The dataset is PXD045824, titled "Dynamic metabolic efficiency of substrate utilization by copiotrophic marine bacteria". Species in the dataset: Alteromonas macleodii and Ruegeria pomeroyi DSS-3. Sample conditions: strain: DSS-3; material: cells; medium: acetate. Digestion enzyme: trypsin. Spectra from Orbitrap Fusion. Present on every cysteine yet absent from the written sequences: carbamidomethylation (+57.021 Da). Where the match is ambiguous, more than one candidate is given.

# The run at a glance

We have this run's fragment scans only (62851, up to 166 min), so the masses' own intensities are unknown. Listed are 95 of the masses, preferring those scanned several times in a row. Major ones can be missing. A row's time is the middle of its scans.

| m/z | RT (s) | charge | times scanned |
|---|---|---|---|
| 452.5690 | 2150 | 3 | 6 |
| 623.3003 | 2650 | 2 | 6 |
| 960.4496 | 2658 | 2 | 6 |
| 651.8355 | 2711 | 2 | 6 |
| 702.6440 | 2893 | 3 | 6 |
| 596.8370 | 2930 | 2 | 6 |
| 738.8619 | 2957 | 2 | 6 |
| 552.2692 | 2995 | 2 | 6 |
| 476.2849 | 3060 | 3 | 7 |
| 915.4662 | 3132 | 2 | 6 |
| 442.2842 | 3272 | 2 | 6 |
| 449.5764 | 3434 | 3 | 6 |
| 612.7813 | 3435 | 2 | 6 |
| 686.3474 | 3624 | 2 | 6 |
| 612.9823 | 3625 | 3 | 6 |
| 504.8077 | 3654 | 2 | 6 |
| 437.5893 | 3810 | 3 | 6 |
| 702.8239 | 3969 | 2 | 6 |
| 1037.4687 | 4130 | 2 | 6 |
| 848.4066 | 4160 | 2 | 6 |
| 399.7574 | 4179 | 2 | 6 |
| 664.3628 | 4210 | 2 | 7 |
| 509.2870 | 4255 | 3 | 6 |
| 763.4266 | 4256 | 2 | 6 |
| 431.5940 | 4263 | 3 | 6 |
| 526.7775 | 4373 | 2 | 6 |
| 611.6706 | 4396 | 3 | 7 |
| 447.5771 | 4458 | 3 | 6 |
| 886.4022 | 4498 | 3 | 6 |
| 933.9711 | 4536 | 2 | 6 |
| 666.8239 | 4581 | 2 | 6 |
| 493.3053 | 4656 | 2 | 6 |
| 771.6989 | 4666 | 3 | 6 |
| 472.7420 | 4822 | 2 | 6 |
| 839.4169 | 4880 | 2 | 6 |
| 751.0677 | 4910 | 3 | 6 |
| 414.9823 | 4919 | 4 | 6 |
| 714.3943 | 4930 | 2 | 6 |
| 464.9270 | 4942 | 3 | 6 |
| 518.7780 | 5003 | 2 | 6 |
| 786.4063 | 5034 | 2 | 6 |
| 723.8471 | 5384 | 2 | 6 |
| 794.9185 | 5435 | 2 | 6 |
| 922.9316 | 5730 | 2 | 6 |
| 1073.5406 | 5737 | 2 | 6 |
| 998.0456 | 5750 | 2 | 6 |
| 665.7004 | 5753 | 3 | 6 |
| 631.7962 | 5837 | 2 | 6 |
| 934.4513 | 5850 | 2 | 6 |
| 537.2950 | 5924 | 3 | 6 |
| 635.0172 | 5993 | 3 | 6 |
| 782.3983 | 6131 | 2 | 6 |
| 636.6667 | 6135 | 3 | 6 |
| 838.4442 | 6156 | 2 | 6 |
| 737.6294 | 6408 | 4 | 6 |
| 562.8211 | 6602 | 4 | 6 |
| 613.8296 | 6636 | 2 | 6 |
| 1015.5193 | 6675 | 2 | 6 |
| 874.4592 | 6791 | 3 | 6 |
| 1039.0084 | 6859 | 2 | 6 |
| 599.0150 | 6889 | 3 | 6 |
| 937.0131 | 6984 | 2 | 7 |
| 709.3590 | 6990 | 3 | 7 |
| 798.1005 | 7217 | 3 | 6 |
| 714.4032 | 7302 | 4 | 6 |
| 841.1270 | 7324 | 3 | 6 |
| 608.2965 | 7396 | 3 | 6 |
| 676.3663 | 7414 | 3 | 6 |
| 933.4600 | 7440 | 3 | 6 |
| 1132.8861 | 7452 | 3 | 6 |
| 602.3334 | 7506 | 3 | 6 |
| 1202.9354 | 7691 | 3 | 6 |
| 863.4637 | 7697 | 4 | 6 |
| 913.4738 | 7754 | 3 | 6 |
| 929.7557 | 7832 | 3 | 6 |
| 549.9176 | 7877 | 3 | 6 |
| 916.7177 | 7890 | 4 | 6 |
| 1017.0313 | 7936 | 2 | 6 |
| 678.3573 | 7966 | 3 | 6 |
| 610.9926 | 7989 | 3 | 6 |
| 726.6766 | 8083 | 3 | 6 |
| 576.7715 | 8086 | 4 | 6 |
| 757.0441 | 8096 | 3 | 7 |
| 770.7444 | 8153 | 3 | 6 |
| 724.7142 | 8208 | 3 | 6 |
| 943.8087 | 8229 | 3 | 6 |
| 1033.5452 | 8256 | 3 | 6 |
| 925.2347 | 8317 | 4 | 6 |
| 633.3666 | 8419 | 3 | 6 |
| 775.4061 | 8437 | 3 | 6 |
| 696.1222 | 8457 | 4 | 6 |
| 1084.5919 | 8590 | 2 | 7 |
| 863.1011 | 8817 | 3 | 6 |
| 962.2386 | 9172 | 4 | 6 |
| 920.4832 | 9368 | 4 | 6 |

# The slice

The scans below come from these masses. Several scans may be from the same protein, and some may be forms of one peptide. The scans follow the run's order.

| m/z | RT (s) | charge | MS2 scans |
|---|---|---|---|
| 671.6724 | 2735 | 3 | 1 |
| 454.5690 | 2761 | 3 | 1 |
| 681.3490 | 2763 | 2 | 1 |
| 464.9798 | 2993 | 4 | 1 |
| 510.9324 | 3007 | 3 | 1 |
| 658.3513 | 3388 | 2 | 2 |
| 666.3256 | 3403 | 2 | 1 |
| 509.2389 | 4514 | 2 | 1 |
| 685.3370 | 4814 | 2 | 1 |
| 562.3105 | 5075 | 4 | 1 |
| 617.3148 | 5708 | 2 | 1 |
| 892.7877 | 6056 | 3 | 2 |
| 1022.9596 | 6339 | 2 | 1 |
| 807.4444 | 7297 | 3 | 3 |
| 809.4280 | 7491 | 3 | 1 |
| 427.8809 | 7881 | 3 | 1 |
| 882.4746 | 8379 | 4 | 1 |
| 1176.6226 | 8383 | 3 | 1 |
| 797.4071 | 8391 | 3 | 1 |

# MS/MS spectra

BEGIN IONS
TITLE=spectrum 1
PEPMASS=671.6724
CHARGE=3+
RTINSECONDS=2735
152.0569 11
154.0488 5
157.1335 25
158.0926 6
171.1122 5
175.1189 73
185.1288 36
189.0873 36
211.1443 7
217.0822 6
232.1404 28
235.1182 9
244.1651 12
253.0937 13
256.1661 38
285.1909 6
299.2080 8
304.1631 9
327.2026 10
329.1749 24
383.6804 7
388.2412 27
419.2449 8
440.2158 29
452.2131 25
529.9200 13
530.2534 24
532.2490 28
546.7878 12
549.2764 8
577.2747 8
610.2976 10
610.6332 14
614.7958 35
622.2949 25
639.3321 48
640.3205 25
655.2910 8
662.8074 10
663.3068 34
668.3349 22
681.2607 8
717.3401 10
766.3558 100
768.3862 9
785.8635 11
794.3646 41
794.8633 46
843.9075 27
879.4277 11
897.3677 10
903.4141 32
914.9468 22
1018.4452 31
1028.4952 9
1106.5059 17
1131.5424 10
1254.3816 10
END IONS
What each peak is: a2 = 157.13; y1-NH3 = 158.09; AV internal = 171.11; y1 = 175.12; b2 = 185.13; LP internal = 211.14; HD internal = 253.09; b3 = 256.17; a4 = 299.21; b4 = 327.20; y6^2 = 329.17; y3 = 388.24; y10^2 = 546.79; y17^3 = 610.30; y17^3+i = 610.63; b12^2 = 622.29; y6-H2O = 639.33; y6-NH3 = 640.32; y12^2 = 668.33; y14-NH3^2 = 785.86; y15^2 = 843.91; y16^2 = 879.43; y17^2 = 914.95
Best match: LAAAVHDQDNAHLPGDGRR
Conf.: confident, 99%
Source protein: (2R)-3-sulfolactate dehydrogenase (comC, Q5LNL6)

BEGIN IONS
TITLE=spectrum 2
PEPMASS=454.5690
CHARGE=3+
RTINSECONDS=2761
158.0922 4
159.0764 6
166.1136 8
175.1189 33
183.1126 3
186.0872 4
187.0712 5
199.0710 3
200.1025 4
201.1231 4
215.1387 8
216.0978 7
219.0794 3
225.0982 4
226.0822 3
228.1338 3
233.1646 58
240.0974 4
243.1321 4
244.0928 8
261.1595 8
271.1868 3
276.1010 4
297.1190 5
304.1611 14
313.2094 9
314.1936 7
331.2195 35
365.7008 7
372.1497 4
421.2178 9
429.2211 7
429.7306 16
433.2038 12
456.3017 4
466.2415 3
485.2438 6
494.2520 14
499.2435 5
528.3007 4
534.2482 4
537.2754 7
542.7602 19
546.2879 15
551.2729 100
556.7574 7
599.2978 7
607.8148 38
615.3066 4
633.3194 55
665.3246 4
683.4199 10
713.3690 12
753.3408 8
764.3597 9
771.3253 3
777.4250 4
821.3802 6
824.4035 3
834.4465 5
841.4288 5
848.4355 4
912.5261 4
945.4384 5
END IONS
What each peak is: y1-NH3 = 158.09; y2^2 = 166.11; y1 = 175.12; QG internal = 186.09; NE-CO internal = 216.10; NE-H2O internal = 226.08; LN internal = 228.13; a2 = 233.16; NE internal = 244.09; b2 = 261.16; y2-H2O = 313.21; y2-NH3 = 314.19; y2 = 331.22; y6^2 = 365.70; NEQ internal = 372.15; y7-NH3^2 = 421.22; y3-NH3 = 429.22; y7^2 = 429.73; y8-H2O^2 = 485.24; y8^2 = 494.25; y9-NH3^2 = 542.76; y9^2 = 551.27; y10-NH3^2 = 599.30; y10^2 = 607.81; y6-NH3 = 713.37; y7-NH3 = 841.43
Best match: FLNEQGQVDRR
Conf.: confident, 99%
Source protein: Peptide deformylase-like (def-1, Q5LNI7)
Probably mixed in: SGMSLEER (2+, m/z 454.71): b3 = 276.10; y2 = 304.16; y3 = 433.20; y4 = 546.29; y5 = 633.32; y6 = 764.36; y7 = 821.38

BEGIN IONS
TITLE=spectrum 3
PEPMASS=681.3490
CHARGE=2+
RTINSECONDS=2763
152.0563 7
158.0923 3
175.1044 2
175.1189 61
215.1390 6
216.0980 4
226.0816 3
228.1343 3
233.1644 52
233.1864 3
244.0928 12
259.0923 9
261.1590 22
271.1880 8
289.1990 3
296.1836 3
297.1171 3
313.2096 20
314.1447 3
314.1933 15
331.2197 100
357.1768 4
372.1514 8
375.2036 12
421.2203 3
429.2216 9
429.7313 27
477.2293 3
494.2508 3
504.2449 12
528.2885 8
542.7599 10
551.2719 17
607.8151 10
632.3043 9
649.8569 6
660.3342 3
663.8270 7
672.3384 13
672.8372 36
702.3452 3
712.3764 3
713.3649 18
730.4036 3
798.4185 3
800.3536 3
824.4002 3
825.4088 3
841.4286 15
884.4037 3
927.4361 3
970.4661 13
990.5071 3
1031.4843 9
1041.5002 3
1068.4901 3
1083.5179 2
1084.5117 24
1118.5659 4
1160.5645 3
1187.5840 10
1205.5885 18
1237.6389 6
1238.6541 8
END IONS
Same neutral mass as scan 2, in a different charge state and at about the same time. The peaks in common include that scan's b2, y1, y2, y7^2, y8^2, y9^2 and y10^2.
What each peak is: y1-NH3 = 158.09; y1 = 175.12; NE-CO internal = 216.10; NE-H2O internal = 226.08; LN internal = 228.13; a2 = 233.16; NE internal = 244.09; b2 = 261.16; y2-H2O = 313.21; QGQ internal = 314.14; y2-NH3 = 314.19; y2 = 331.22; LNE internal = 357.18; NEQ internal = 372.15; b3 = 375.20; y7-NH3^2 = 421.22; y3-NH3 = 429.22; y7^2 = 429.73; y8^2 = 494.25; b4 = 504.24; y4-NH3 = 528.29; y9-NH3^2 = 542.76; y9^2 = 551.27; y10^2 = 607.82; b5 = 632.30; precursor-H2O^2 = 672.34; precursor-NH3^2 = 672.84; y6-H2O = 712.38; y6-NH3 = 713.36; y6 = 730.40; b7-NH3 = 800.35; y7-NH3 = 841.43; y8-NH3 = 970.47; b9 = 1031.48; y9-H2O = 1083.52; y9-NH3 = 1084.51; b10 = 1187.58
Best match: FLNEQGQVDRR
Conf.: confident, 99%
Source protein: Peptide deformylase-like (def-1, Q5LNI7)

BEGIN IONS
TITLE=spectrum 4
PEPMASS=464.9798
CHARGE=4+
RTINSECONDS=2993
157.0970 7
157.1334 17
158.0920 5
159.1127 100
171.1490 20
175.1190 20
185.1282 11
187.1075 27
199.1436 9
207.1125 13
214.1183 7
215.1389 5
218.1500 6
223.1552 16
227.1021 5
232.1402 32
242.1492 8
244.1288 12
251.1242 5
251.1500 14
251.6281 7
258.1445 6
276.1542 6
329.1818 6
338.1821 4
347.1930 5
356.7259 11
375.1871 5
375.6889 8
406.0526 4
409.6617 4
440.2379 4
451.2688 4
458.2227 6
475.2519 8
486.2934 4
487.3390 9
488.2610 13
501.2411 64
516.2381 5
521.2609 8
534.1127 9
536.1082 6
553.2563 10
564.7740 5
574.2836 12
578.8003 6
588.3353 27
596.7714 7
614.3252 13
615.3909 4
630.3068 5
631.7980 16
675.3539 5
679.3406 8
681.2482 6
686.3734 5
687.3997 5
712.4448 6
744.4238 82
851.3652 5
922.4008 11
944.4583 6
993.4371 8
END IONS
Relative to scan 1, the neutral mass is about 156.11 Da lighter. The peaks in common include that scan's b2 and y1. Moved by the same mass, divided by the ion's charge: that scan's y3 to 232.14 (y2 here), y6^2 to 251.12 (y5^2 here).
What each peak is: a2 = 157.13; y1-NH3 = 158.09; y1 = 175.12; b2 = 185.13; AAA internal = 214.12; y2 = 232.14; AAV internal = 242.15; y5^2 = 251.12; y5 = 501.24; y6 = 614.33
Best match: LAAAVHDQDNAHLPGDGR
Conf.: probable, 90%
Source protein: (2R)-3-sulfolactate dehydrogenase (comC, Q5LNL6)
Probably mixed in: SVGVLQEAK (2+, m/z 465.77): b2 = 187.11; y2 = 218.15; b3 = 244.13; y3 = 347.19; y4 = 475.25; y5 = 588.34; y6 = 687.40; y7 = 744.42

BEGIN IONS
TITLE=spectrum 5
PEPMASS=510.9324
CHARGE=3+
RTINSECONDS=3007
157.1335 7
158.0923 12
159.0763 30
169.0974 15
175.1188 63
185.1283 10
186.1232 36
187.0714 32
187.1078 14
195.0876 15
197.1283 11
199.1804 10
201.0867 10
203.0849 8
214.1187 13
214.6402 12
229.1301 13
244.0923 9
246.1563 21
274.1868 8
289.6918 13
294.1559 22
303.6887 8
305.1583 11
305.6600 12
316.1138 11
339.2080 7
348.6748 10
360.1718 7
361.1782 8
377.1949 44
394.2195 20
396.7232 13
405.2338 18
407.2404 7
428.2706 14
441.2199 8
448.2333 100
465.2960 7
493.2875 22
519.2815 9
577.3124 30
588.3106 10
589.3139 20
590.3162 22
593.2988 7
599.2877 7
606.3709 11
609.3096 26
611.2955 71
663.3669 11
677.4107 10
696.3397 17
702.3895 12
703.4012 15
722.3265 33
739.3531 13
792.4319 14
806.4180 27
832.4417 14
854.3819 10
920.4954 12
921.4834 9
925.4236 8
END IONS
What each peak is: LA-CO internal = 157.13; y1-NH3 = 158.09; AD-CO internal = 159.08; y1 = 175.12; LA internal = 185.13; KG internal = 186.12; AD internal = 187.07; GH internal = 195.09; AM internal = 203.08; y2-NH3 = 229.13; DQ internal = 244.09; y2 = 246.16; GHV internal = 294.16; b6^2 = 303.69; b7^2 = 339.21; y3-NH3 = 360.17; y3 = 377.19; b4 = 394.22; b8^2 = 396.72; GHVL internal = 407.24; y4 = 448.23; a5 = 465.30; b5 = 493.29; b6 = 606.37; y5 = 611.30; b7 = 677.41; y6-NH3 = 722.33; y6 = 739.35; b8 = 792.43; y7 = 854.38; b9 = 920.50; y8 = 925.42
Best match: AKGHVLADQYAMAR
Conf.: confident, 99%
Source protein: Oxidoreductase probably involved in sulfite reduction (SPO2636, Q5LQ60)

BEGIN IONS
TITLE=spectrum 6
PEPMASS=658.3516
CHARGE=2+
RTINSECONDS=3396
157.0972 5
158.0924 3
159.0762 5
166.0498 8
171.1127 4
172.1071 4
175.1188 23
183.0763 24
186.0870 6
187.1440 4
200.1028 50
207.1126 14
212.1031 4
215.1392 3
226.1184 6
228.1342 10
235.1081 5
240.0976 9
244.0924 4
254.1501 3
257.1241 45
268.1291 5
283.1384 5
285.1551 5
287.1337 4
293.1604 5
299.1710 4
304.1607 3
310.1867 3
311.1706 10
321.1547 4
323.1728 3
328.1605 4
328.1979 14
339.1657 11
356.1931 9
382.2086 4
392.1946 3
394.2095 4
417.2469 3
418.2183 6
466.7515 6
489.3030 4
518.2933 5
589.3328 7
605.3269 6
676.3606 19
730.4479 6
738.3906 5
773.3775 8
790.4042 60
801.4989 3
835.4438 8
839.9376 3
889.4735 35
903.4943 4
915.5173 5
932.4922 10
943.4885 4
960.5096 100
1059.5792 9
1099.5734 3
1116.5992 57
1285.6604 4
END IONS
What each peak is: GV internal = 157.10; y1-NH3 = 158.09; SA internal = 159.08; VA internal = 171.11; a2 = 172.11; y1 = 175.12; b2-NH3 = 183.08; QG internal = 186.09; TL-CO internal = 187.14; b2 = 200.10; TL internal = 215.14; GVA internal = 228.13; b3-NH3 = 240.10; b3 = 257.12; QGV internal = 285.16; y2-NH3 = 287.13; y2 = 304.16; a4 = 328.20; b4-NH3 = 339.17; b4 = 356.19; y3 = 417.25; y4 = 518.29; y5 = 589.33; y6 = 676.36; y7-NH3 = 773.38; y7 = 790.40; y8 = 889.47; y9-NH3 = 943.49; y9 = 960.51; y10 = 1059.58; y11-NH3 = 1099.57; y11 = 1116.60
Best match: AQGVAVNSATLER
Conf.: confident, 99%
Source protein: (2R)-3-sulfolactate dehydrogenase (comC, Q5LNL6)

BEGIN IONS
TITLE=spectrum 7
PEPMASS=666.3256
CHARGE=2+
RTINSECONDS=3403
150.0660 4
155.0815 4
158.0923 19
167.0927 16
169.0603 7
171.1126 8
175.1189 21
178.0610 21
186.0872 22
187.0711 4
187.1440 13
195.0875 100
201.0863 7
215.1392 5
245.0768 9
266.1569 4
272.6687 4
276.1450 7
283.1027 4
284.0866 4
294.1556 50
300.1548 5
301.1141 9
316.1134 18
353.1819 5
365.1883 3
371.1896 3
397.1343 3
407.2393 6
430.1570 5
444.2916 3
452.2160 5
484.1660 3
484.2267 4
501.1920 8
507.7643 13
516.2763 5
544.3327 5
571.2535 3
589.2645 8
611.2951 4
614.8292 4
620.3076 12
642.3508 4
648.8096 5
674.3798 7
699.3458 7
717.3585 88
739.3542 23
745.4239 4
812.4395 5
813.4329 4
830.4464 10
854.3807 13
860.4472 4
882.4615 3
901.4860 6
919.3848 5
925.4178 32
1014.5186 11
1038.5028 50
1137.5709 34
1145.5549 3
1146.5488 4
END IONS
Compared with scan 5, this peptide measures about 199.14 Da lighter. The peaks in common include scan 5's y1, y5, y6, y7 and y8. Moved by the same mass: scan 5's b4 to 195.09 (b2 here), b5 to 294.16 (b3 here), b6 to 407.24 (b4 here).
What each peak is: y1-NH3 = 158.09; a2 = 167.09; y1 = 175.12; AD internal = 187.07; b2 = 195.09; b3-H2O = 276.15; b3 = 294.16; LAD internal = 300.15; b4 = 407.24; y5 = 611.30; y6 = 739.35; y7 = 854.38; y8 = 925.42; y9 = 1038.50; y10 = 1137.57
Best match: GHVLADQYAMAR
Conf.: probable, 90%
Source protein: Oxidoreductase probably involved in sulfite reduction (SPO2636, Q5LQ60)
Probably mixed in: NADEALPPASMSK (2+, m/z 665.82): b2 = 186.09; b3 = 301.11; b4 = 430.16; y4 = 452.22; b5 = 501.19; y6 = 620.31; y7 = 717.36; y8 = 830.45; y9 = 901.49; y11 = 1145.55

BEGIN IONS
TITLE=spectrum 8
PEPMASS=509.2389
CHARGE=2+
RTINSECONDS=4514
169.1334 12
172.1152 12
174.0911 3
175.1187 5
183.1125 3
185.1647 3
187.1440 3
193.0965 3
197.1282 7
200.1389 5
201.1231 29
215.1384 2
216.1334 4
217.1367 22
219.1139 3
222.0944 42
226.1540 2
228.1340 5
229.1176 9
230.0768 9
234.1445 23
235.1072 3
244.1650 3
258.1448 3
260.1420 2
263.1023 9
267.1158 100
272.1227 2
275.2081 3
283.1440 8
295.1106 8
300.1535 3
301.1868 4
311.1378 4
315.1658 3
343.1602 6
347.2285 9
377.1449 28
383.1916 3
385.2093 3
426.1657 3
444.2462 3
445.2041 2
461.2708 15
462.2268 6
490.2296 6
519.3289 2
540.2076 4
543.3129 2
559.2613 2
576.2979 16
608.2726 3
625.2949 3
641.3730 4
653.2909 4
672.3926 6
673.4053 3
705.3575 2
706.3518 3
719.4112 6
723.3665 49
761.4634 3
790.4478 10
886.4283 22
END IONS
What each peak is: LS-H2O internal = 183.11; NL-CO internal = 200.14; LS internal = 201.12; y2-H2O = 216.13; NL internal = 228.13; DN internal = 230.08; y2 = 234.14; FD-CO internal = 235.11; FD internal = 263.10; a2 = 267.12; YF-CO internal = 283.14; b2 = 295.11; YF internal = 311.14; NLS internal = 315.17; DNL internal = 343.16; y3 = 347.23; FDN internal = 377.14; YFD internal = 426.17; y4-NH3 = 444.25; y4 = 461.27; FDNL internal = 490.23; YFDN internal = 540.21; y5 = 576.30; y6-H2O = 705.36; y6 = 723.37; y7 = 886.43
Best match: MYFDNLSK
Conf.: confident, 99%
Source protein: Peptide deformylase-like (def-1, Q5LNI7)

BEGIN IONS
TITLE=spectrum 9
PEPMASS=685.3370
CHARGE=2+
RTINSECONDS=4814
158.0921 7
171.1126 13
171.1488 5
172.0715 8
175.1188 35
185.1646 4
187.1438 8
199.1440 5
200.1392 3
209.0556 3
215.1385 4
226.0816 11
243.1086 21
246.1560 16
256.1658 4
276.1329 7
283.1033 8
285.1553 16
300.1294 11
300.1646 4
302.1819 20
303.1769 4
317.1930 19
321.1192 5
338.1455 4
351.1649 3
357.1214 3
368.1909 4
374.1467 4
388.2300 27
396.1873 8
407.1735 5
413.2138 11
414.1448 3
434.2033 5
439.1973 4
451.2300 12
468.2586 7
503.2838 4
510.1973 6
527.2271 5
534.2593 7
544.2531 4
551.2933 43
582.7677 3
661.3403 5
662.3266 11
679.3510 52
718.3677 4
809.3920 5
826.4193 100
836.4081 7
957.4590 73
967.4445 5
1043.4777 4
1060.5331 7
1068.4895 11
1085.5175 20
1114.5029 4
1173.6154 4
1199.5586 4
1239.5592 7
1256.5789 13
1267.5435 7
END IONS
What each peak is: y1-NH3 = 158.09; b2 = 171.11; GN internal = 172.07; y1 = 175.12; NQ internal = 243.11; y2 = 246.16; FQ internal = 276.13; b3 = 285.16; GNQ internal = 300.13; y3-NH3 = 300.16; y3 = 317.19; NQM internal = 374.15; y4 = 388.23; b4-NH3 = 396.19; QMF internal = 407.17; b4 = 413.21; QYAA internal = 434.20; FQY internal = 439.20; b5-NH3 = 527.23; b5 = 544.25; y5 = 551.29; y6-NH3 = 662.33; y6 = 679.35; y7-NH3 = 809.39; y7 = 826.42; y8 = 957.46; y9-NH3 = 1068.49; y9 = 1085.52; y10 = 1199.56; y11-NH3 = 1239.56; y11 = 1256.58
Best match: LGNQMFQYAAAR
Conf.: confident, 99%
Source protein: Alpha-1,2-fucosyltransferase, putative (SPO3391, Q5LN21)

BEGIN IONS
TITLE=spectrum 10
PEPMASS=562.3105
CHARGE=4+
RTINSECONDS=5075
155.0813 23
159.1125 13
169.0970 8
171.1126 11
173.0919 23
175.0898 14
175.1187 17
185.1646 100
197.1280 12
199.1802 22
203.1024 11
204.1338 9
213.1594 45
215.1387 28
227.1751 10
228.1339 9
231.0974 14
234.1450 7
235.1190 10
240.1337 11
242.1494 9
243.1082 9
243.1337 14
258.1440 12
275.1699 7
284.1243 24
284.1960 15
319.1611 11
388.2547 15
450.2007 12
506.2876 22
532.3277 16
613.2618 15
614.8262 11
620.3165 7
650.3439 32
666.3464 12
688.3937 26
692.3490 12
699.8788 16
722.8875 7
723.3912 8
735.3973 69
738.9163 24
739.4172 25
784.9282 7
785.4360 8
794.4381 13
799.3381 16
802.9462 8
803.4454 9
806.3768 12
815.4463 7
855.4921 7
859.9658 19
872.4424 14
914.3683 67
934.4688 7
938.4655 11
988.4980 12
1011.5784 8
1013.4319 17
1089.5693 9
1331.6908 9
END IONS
What each peak is: b2-H2O = 155.08; b2 = 173.09; y2-NH3 = 258.14; y2 = 275.17; b3-H2O = 284.12; y3 = 388.25; y13^2 = 688.39; y14^2 = 738.92; y14^2+i = 739.42; y15-NH3^2 = 794.44; y15^2 = 802.95; y15^2+i = 803.45; y8 = 855.49; y16^2 = 859.97
Best match: ATELLNQTGGHLRPALADLQK
Conf.: probable, 90%
Source protein: Glucokinase regulator-related protein (SPO1840, Q5LSC8)
Probably mixed in: MASVNPSDLHFIKGEYGQPR (4+, m/z 562.28): y1 = 175.12; y5 = 620.32; y7 = 806.38; y8 = 934.47; y11 = 1331.69

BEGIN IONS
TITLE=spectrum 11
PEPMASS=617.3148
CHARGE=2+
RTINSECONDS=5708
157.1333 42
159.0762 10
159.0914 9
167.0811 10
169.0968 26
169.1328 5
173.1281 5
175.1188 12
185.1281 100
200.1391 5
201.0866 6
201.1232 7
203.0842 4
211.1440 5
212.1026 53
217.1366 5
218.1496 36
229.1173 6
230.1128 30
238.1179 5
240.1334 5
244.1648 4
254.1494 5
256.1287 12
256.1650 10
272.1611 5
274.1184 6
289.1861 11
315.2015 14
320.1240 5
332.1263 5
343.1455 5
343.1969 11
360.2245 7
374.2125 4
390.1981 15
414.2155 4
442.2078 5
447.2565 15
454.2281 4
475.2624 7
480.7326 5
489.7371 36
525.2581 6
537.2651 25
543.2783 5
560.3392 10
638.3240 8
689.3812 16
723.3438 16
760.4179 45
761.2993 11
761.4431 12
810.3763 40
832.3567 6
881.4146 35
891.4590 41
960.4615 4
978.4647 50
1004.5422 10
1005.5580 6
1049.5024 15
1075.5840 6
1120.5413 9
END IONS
What each peak is: a2 = 157.13; immonium W = 159.09; AP internal = 169.10; b2 = 185.13; y2-H2O = 200.14; y2-NH3 = 201.12; y2 = 218.15; PAS-H2O internal = 238.12; AAP internal = 240.13; PAS internal = 256.13; b3 = 256.17; SW internal = 274.12; FGD internal = 320.12; y4 = 390.20; PASW internal = 442.21; y9-H2O^2 = 480.73; y9^2 = 489.74; y10^2 = 525.26; y5 = 537.27; y6 = 723.34; y7 = 810.38; y8 = 881.41; y9-H2O = 960.46; y9 = 978.46; y10 = 1049.50; y11 = 1120.54
Best match: IAAPASWFGDAK
Conf.: confident, 99%
Source protein: Alpha-1,2-fucosyltransferase, putative (SPO3391, Q5LN21)
Probably mixed in: ASALMAELSAAAK (2+, m/z 617.33): b2 = 159.08; b3 = 230.11; y3 = 289.19; b4 = 343.20; y4 = 360.22; y5 = 447.26; y6 = 560.34; y7 = 689.38; y8 = 760.42; y9 = 891.46; y10 = 1004.54; y11 = 1075.58

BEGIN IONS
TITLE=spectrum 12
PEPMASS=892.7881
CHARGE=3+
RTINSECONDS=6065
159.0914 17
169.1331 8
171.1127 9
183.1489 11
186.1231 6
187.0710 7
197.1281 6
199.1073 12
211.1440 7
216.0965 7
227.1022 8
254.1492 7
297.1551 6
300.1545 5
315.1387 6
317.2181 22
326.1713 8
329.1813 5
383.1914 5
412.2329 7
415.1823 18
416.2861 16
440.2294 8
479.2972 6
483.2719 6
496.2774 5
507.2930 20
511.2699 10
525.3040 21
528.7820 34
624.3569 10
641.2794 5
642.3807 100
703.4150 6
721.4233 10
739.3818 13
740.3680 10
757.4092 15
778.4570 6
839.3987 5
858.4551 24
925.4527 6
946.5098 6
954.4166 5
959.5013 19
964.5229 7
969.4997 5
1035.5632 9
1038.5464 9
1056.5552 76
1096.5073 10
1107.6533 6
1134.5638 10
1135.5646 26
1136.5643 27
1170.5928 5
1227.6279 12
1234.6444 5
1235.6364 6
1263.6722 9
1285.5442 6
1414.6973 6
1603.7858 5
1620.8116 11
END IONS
What each peak is: immonium W = 159.09; PV-CO internal = 169.13; GL internal = 171.11; PI-CO internal = 183.15; GK internal = 186.12; b2 = 187.07; PV internal = 197.13; PT internal = 199.11; PI internal = 211.14; PE internal = 227.10; b5-H2O^2 = 254.15; b3-H2O = 297.16; ALD internal = 300.15; y3 = 317.22; PEV internal = 326.17; PEVG internal = 383.19; LDGE internal = 415.18; y4 = 416.29; PVGW internal = 440.23; PEVGL internal = 496.28; b5-H2O = 507.29; b5 = 525.30; y10^2 = 528.78; PTTDPE internal = 641.28; y6 = 642.38; b7-H2O = 703.42; b7 = 721.42; y7 = 757.41; y8 = 858.46; b9-H2O = 946.51; y9 = 959.50; b9 = 964.52; b10 = 1035.56; y10-H2O = 1038.55; y10 = 1056.56; y11 = 1170.59; y12 = 1227.63; b12 = 1263.67; b16-NH3 = 1603.79; b16 = 1620.81
Best match: EGKPIPVGWALDGEGNPTTDPEVGLK
Conf.: confident, 99%
Source protein: (2R)-3-sulfolactate dehydrogenase (comC, Q5LNL6)

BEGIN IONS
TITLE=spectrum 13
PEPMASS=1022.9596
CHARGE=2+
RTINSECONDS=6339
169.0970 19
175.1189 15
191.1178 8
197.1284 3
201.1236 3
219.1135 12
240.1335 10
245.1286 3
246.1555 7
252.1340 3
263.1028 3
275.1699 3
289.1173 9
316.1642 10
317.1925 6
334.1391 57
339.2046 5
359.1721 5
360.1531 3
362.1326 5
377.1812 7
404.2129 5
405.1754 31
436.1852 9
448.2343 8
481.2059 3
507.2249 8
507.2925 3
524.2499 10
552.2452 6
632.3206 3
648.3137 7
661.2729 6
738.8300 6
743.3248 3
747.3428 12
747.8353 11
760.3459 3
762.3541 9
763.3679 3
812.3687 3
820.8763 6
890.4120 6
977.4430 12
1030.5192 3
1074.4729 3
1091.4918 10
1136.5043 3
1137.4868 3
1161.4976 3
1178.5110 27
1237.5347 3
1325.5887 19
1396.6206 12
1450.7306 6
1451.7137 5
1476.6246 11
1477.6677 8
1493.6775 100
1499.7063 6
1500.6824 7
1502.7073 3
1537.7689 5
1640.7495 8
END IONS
What each peak is: PA internal = 169.10; y1 = 175.12; FA-CO internal = 191.12; FA internal = 219.11; FP internal = 245.13; y2 = 246.16; DF internal = 263.10; AFP internal = 316.16; y3 = 317.19; b3 = 334.14; a4 = 377.18; b4 = 405.18; FSNS internal = 436.19; y4 = 448.23; DFAF internal = 481.21; a5 = 524.25; b5 = 552.25; y6 = 648.31; y14-NH3^2 = 738.83; y14^2 = 747.34; y7 = 762.35; y15-NH3^2 = 812.37; y15^2 = 820.88; y8 = 890.41; y9 = 977.44; y10 = 1091.49; b11-H2O = 1137.49; y11-NH3 = 1161.50; y11 = 1178.51; y12 = 1325.59; y13 = 1396.62; y14 = 1493.68; y15 = 1640.75
Best match: ADFAFPAFSNSQNAEMAAR
Conf.: confident, 99%
Source protein: Alpha-1,2-fucosyltransferase, putative (SPO3391, Q5LN21)
Probably mixed in: VTCNWVPAPAAVNSDTFTCDTQDIEGAK (3+, m/z 1023.13): b2 = 201.12; y3 = 275.17; y4 = 404.21; y6 = 632.32; b5 = 661.27; b6 = 760.35; y11 = 1237.53

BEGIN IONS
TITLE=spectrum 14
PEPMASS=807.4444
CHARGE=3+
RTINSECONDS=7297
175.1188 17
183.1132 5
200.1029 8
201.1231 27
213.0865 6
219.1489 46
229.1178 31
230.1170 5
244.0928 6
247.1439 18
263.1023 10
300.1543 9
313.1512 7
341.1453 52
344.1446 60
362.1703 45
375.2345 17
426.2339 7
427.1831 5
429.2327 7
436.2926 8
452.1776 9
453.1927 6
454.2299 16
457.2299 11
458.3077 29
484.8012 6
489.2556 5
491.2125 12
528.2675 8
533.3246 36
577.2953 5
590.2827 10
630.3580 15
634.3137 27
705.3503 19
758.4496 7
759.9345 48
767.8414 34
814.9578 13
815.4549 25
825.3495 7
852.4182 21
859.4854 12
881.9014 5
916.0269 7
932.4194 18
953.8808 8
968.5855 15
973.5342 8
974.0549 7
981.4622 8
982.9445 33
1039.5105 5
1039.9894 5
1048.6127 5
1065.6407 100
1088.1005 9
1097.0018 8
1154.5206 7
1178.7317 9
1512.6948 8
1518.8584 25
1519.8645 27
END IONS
What each peak is: y1 = 175.12; AQ internal = 200.10; DL-CO internal = 201.12; PD internal = 213.09; a2 = 219.15; DL internal = 229.12; DQ internal = 244.09; b2 = 247.14; FD internal = 263.10; DLA internal = 300.15; QPD internal = 341.15; DLD internal = 344.14; b3 = 362.17; PPLK internal = 436.29; PDQL internal = 454.23; DLDL internal = 457.23; y4 = 458.31; y9^2 = 484.80; FDLD internal = 491.21; y10^2 = 533.32; b5 = 590.28; y6 = 630.36; y7 = 758.45; y14^2 = 759.93; y15-H2O^2 = 814.96; y15-NH3^2 = 815.45; y16^2 = 859.49; y17^2 = 916.03; y9 = 968.59; y18^2 = 973.53; y10-NH3 = 1048.61; y10 = 1065.64; y11 = 1178.73; y14 = 1518.86; y14+i = 1519.86
Best match: VFDLDLAQPDQLPPLKGDGLLR
Conf.: confident, 99%
Source protein: Alpha-1,2-fucosyltransferase, putative (SPO3391, Q5LN21)

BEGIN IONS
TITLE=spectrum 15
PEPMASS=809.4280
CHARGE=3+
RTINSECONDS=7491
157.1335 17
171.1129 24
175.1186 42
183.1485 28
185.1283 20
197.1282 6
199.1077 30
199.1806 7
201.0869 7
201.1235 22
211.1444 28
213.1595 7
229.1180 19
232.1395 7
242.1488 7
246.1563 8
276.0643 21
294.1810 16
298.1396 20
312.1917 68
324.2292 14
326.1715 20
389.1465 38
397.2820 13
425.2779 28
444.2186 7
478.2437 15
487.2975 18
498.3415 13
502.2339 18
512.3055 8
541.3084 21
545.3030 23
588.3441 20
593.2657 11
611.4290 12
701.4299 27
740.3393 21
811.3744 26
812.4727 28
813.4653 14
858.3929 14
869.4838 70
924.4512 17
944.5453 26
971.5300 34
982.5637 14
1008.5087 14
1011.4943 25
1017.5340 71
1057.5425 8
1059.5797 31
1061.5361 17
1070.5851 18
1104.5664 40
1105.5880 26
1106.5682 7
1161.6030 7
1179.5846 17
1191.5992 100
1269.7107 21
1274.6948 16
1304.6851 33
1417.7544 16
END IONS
What each peak is: y1 = 175.12; a2 = 201.12; b2 = 229.12; y2 = 246.16; y4 = 487.30; y5 = 588.34; y6 = 701.43; b9 = 858.39; y9 = 944.55; y10 = 1059.58; y12 = 1269.71
Best match: VEGGGETLDVISPIDGSVLTQIAR
Conf.: probable, 90%
Alternative assignments: DCLLVSLSGAAGTGAALGPEVAQLR [unlikely, 5%]
Source protein: Aldehyde dehydrogenase family protein (SPOA0353, Q5LKM8)
Probably mixed in: TPLLSSPFLDEIAGR (2+, m/z 808.44): b2 = 199.11; y2 = 232.14; b3 = 312.19; b4 = 425.28; b5 = 512.31; y5 = 545.30; y9 = 1017.53; y10 = 1104.57; y11 = 1191.60; y12 = 1304.69

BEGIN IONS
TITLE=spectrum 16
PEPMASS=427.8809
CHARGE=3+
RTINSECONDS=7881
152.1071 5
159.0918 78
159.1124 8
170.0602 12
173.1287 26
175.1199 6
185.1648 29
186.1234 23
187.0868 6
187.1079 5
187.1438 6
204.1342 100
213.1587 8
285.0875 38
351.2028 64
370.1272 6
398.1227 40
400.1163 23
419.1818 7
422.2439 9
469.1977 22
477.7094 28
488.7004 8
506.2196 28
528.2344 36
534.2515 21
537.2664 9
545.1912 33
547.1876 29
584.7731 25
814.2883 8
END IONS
What each peak is: none
Best match: no reliable match

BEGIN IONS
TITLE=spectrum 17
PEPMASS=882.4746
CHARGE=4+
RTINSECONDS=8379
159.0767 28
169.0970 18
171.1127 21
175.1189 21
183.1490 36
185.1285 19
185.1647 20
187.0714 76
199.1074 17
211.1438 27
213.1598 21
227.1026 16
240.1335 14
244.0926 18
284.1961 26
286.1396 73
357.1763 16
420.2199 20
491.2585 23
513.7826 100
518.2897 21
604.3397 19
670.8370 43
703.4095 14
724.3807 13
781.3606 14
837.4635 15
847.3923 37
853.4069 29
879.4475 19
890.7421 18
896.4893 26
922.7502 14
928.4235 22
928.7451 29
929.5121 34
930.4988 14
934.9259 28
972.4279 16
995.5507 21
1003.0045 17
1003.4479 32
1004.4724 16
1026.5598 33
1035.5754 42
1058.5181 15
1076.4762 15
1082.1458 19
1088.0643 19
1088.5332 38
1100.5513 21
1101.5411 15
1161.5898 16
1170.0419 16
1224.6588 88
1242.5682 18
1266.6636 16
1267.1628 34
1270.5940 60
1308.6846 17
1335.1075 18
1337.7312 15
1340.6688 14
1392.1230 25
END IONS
What each peak is: y1 = 175.12; a2 = 185.16; b2 = 213.16; b3 = 284.20; GLAD internal = 357.18; y4 = 420.22; y5 = 491.26; y10^2 = 513.78; y6 = 604.34; y7 = 703.41; b9-NH3 = 879.45; b9 = 896.49; y9 = 929.51; b10 = 995.55; y19^2 = 1003.00; y10 = 1026.56; y21^2 = 1088.06; y22^2 = 1161.59; y12 = 1224.66; y24^2 = 1266.66; y24^2+i = 1267.16; y13 = 1337.73
Best match: IVAIANNAEVPLFGLADCAIHLPTPPEVIAGSTR
Conf.: probable, 90%
Source protein: Glucokinase regulator-related protein (SPO1840, Q5LSC8)

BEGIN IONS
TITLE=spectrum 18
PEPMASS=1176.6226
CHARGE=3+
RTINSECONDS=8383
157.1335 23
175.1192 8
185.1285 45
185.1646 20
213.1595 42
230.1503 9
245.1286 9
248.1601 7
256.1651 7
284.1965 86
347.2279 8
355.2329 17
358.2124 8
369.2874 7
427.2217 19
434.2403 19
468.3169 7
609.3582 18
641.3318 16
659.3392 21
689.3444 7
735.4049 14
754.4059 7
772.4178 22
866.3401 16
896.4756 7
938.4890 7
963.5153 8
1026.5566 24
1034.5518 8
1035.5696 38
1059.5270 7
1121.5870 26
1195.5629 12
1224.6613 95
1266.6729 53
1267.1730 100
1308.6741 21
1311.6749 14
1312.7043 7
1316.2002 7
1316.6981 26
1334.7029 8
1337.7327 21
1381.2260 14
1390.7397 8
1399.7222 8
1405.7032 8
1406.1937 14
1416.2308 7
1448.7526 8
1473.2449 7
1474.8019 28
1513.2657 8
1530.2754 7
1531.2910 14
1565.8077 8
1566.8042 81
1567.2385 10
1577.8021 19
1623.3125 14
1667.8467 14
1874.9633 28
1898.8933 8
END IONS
What each peak is: y1 = 175.12; a2 = 185.16; b2 = 213.16; AIA internal = 256.17; b3 = 284.20; VAIA internal = 355.23; PLF internal = 358.21; b5 = 468.32; b9 = 896.48; y10 = 1026.56; y12 = 1224.66; y24^2 = 1266.67; y24^2+i = 1267.17; y25^2 = 1316.20; y25^2+i = 1316.70; y13 = 1337.73; y27^2 = 1416.23; y28^2 = 1473.24; y14 = 1474.80; y29^2 = 1530.28; y30^2 = 1565.81; b33-H2O^2 = 1667.85
Best match: IVAIANNAEVPLFGLADCAIHLPTPPEVIAGSTR as its M+1 isotope
Conf.: probable, 85%
Source protein: Glucokinase regulator-related protein (SPO1840, Q5LSC8)

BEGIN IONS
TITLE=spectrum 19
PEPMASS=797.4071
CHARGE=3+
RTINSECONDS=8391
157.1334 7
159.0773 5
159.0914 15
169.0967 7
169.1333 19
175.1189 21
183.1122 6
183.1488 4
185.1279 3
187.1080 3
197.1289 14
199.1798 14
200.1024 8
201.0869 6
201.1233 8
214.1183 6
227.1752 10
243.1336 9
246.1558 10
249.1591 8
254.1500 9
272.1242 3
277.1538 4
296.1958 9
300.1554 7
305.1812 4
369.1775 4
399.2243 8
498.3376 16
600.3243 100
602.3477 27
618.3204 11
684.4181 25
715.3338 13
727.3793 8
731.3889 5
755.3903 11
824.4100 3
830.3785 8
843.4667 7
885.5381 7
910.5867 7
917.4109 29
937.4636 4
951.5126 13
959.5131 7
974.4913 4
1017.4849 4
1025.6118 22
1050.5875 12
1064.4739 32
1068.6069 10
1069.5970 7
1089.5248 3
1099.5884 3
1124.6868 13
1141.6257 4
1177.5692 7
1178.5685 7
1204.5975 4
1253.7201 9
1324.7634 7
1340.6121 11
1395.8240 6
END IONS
What each peak is: immonium W = 159.09; PA internal = 169.10; PV-CO internal = 169.13; y1 = 175.12; PV internal = 197.13; a2 = 199.18; b2 = 227.18; LE internal = 243.13; y2 = 246.16; YL-CO internal = 249.16; YL internal = 277.15; PVV internal = 296.20; LEG internal = 300.16; GDPV internal = 369.18; LEGV internal = 399.22; y5 = 600.32; b8 = 755.39; y7 = 830.38; y8 = 917.41; b10 = 951.51; b11 = 1050.59; y9 = 1064.47; y10 = 1177.57; y10+i = 1178.57
Best match: LLEGVAGDPVVYLFSDDPAWAR
Conf.: confident, 99%
Source protein: Alpha-1,2-fucosyltransferase, putative (SPO3391, Q5LN21)
Probably mixed in: GAAAYALEQVSELALDRLDEDAA (3+, m/z 797.73): b3 = 200.10; b7 = 618.32; b10 = 974.49; y9 = 1017.48

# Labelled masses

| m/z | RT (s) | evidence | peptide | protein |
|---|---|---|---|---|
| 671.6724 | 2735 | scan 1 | LAAAVHDQDNAHLPGDGRR | comC |
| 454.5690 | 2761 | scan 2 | FLNEQGQVDRR | def-1 |
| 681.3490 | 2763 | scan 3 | FLNEQGQVDRR | def-1 |
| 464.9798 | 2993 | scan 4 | LAAAVHDQDNAHLPGDGR | comC |
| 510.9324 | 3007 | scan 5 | AKGHVLADQYAMAR | Oxidoreductase probably involved in sulfite reduction (Q5LQ60) |
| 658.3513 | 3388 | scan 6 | AQGVAVNSATLER | comC |
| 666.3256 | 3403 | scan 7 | GHVLADQYAMAR | Oxidoreductase probably involved in sulfite reduction (Q5LQ60) |
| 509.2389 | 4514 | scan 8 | MYFDNLSK | def-1 |
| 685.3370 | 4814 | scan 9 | LGNQMFQYAAAR | Alpha-1,2-fucosyltransferase, putative (Q5LN21) |
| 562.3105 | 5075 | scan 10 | ATELLNQTGGHLRPALADLQK | Glucokinase regulator-related protein (Q5LSC8) |
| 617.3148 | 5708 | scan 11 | IAAPASWFGDAK | Alpha-1,2-fucosyltransferase, putative (Q5LN21) |
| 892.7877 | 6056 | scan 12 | EGKPIPVGWALDGEGNPTTDPEVGLK | comC |
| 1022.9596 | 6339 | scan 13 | ADFAFPAFSNSQNAEMAAR | Alpha-1,2-fucosyltransferase, putative (Q5LN21) |
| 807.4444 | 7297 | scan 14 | VFDLDLAQPDQLPPLKGDGLLR | Alpha-1,2-fucosyltransferase, putative (Q5LN21) |
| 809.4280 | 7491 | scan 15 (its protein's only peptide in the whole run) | VEGGGETLDVISPIDGSVLTQIAR | Aldehyde dehydrogenase family protein (Q5LKM8) (rests on one peptide) |
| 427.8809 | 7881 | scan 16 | unlabelled | - |
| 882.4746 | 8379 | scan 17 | IVAIANNAEVPLFGLADCAIHLPTPPEVIAGSTR | Glucokinase regulator-related protein (Q5LSC8) |
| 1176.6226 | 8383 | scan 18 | IVAIANNAEVPLFGLADCAIHLPTPPEVIAGSTR as its M+1 isotope | Glucokinase regulator-related protein (Q5LSC8) |
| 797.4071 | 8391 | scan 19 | LLEGVAGDPVVYLFSDDPAWAR | Alpha-1,2-fucosyltransferase, putative (Q5LN21) |

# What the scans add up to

- Scans 1, 4, 6 and 12: 4 peptides of (2R)-3-sulfolactate dehydrogenase (comC, Q5LNL6). These scans cover residues 196-221, 292-310 and 318-330 of its 337 residues.
- Scans 2, 3 and 8: 2 peptides of Peptide deformylase-like (def-1, Q5LNI7). These scans cover residues 112-122 and 143-150 of its 165 residues.
- Scans 5 and 7: 2 peptides of Oxidoreductase probably involved in sulfite reduction (SPO2636, Q5LQ60). These scans cover residues 83-96 of its 135 residues.
- Scans 9, 11, 13, 14 and 19: 5 peptides of Alpha-1,2-fucosyltransferase, putative (SPO3391, Q5LN21). These scans cover residues 10-21, 49-70, 123-141, 178-199 and 254-265 of its 281 residues.
- Scans 10, 17 and 18: 2 peptides of Glucokinase regulator-related protein (SPO1840, Q5LSC8). These scans cover residues 156-189 and 273-293 of its 302 residues.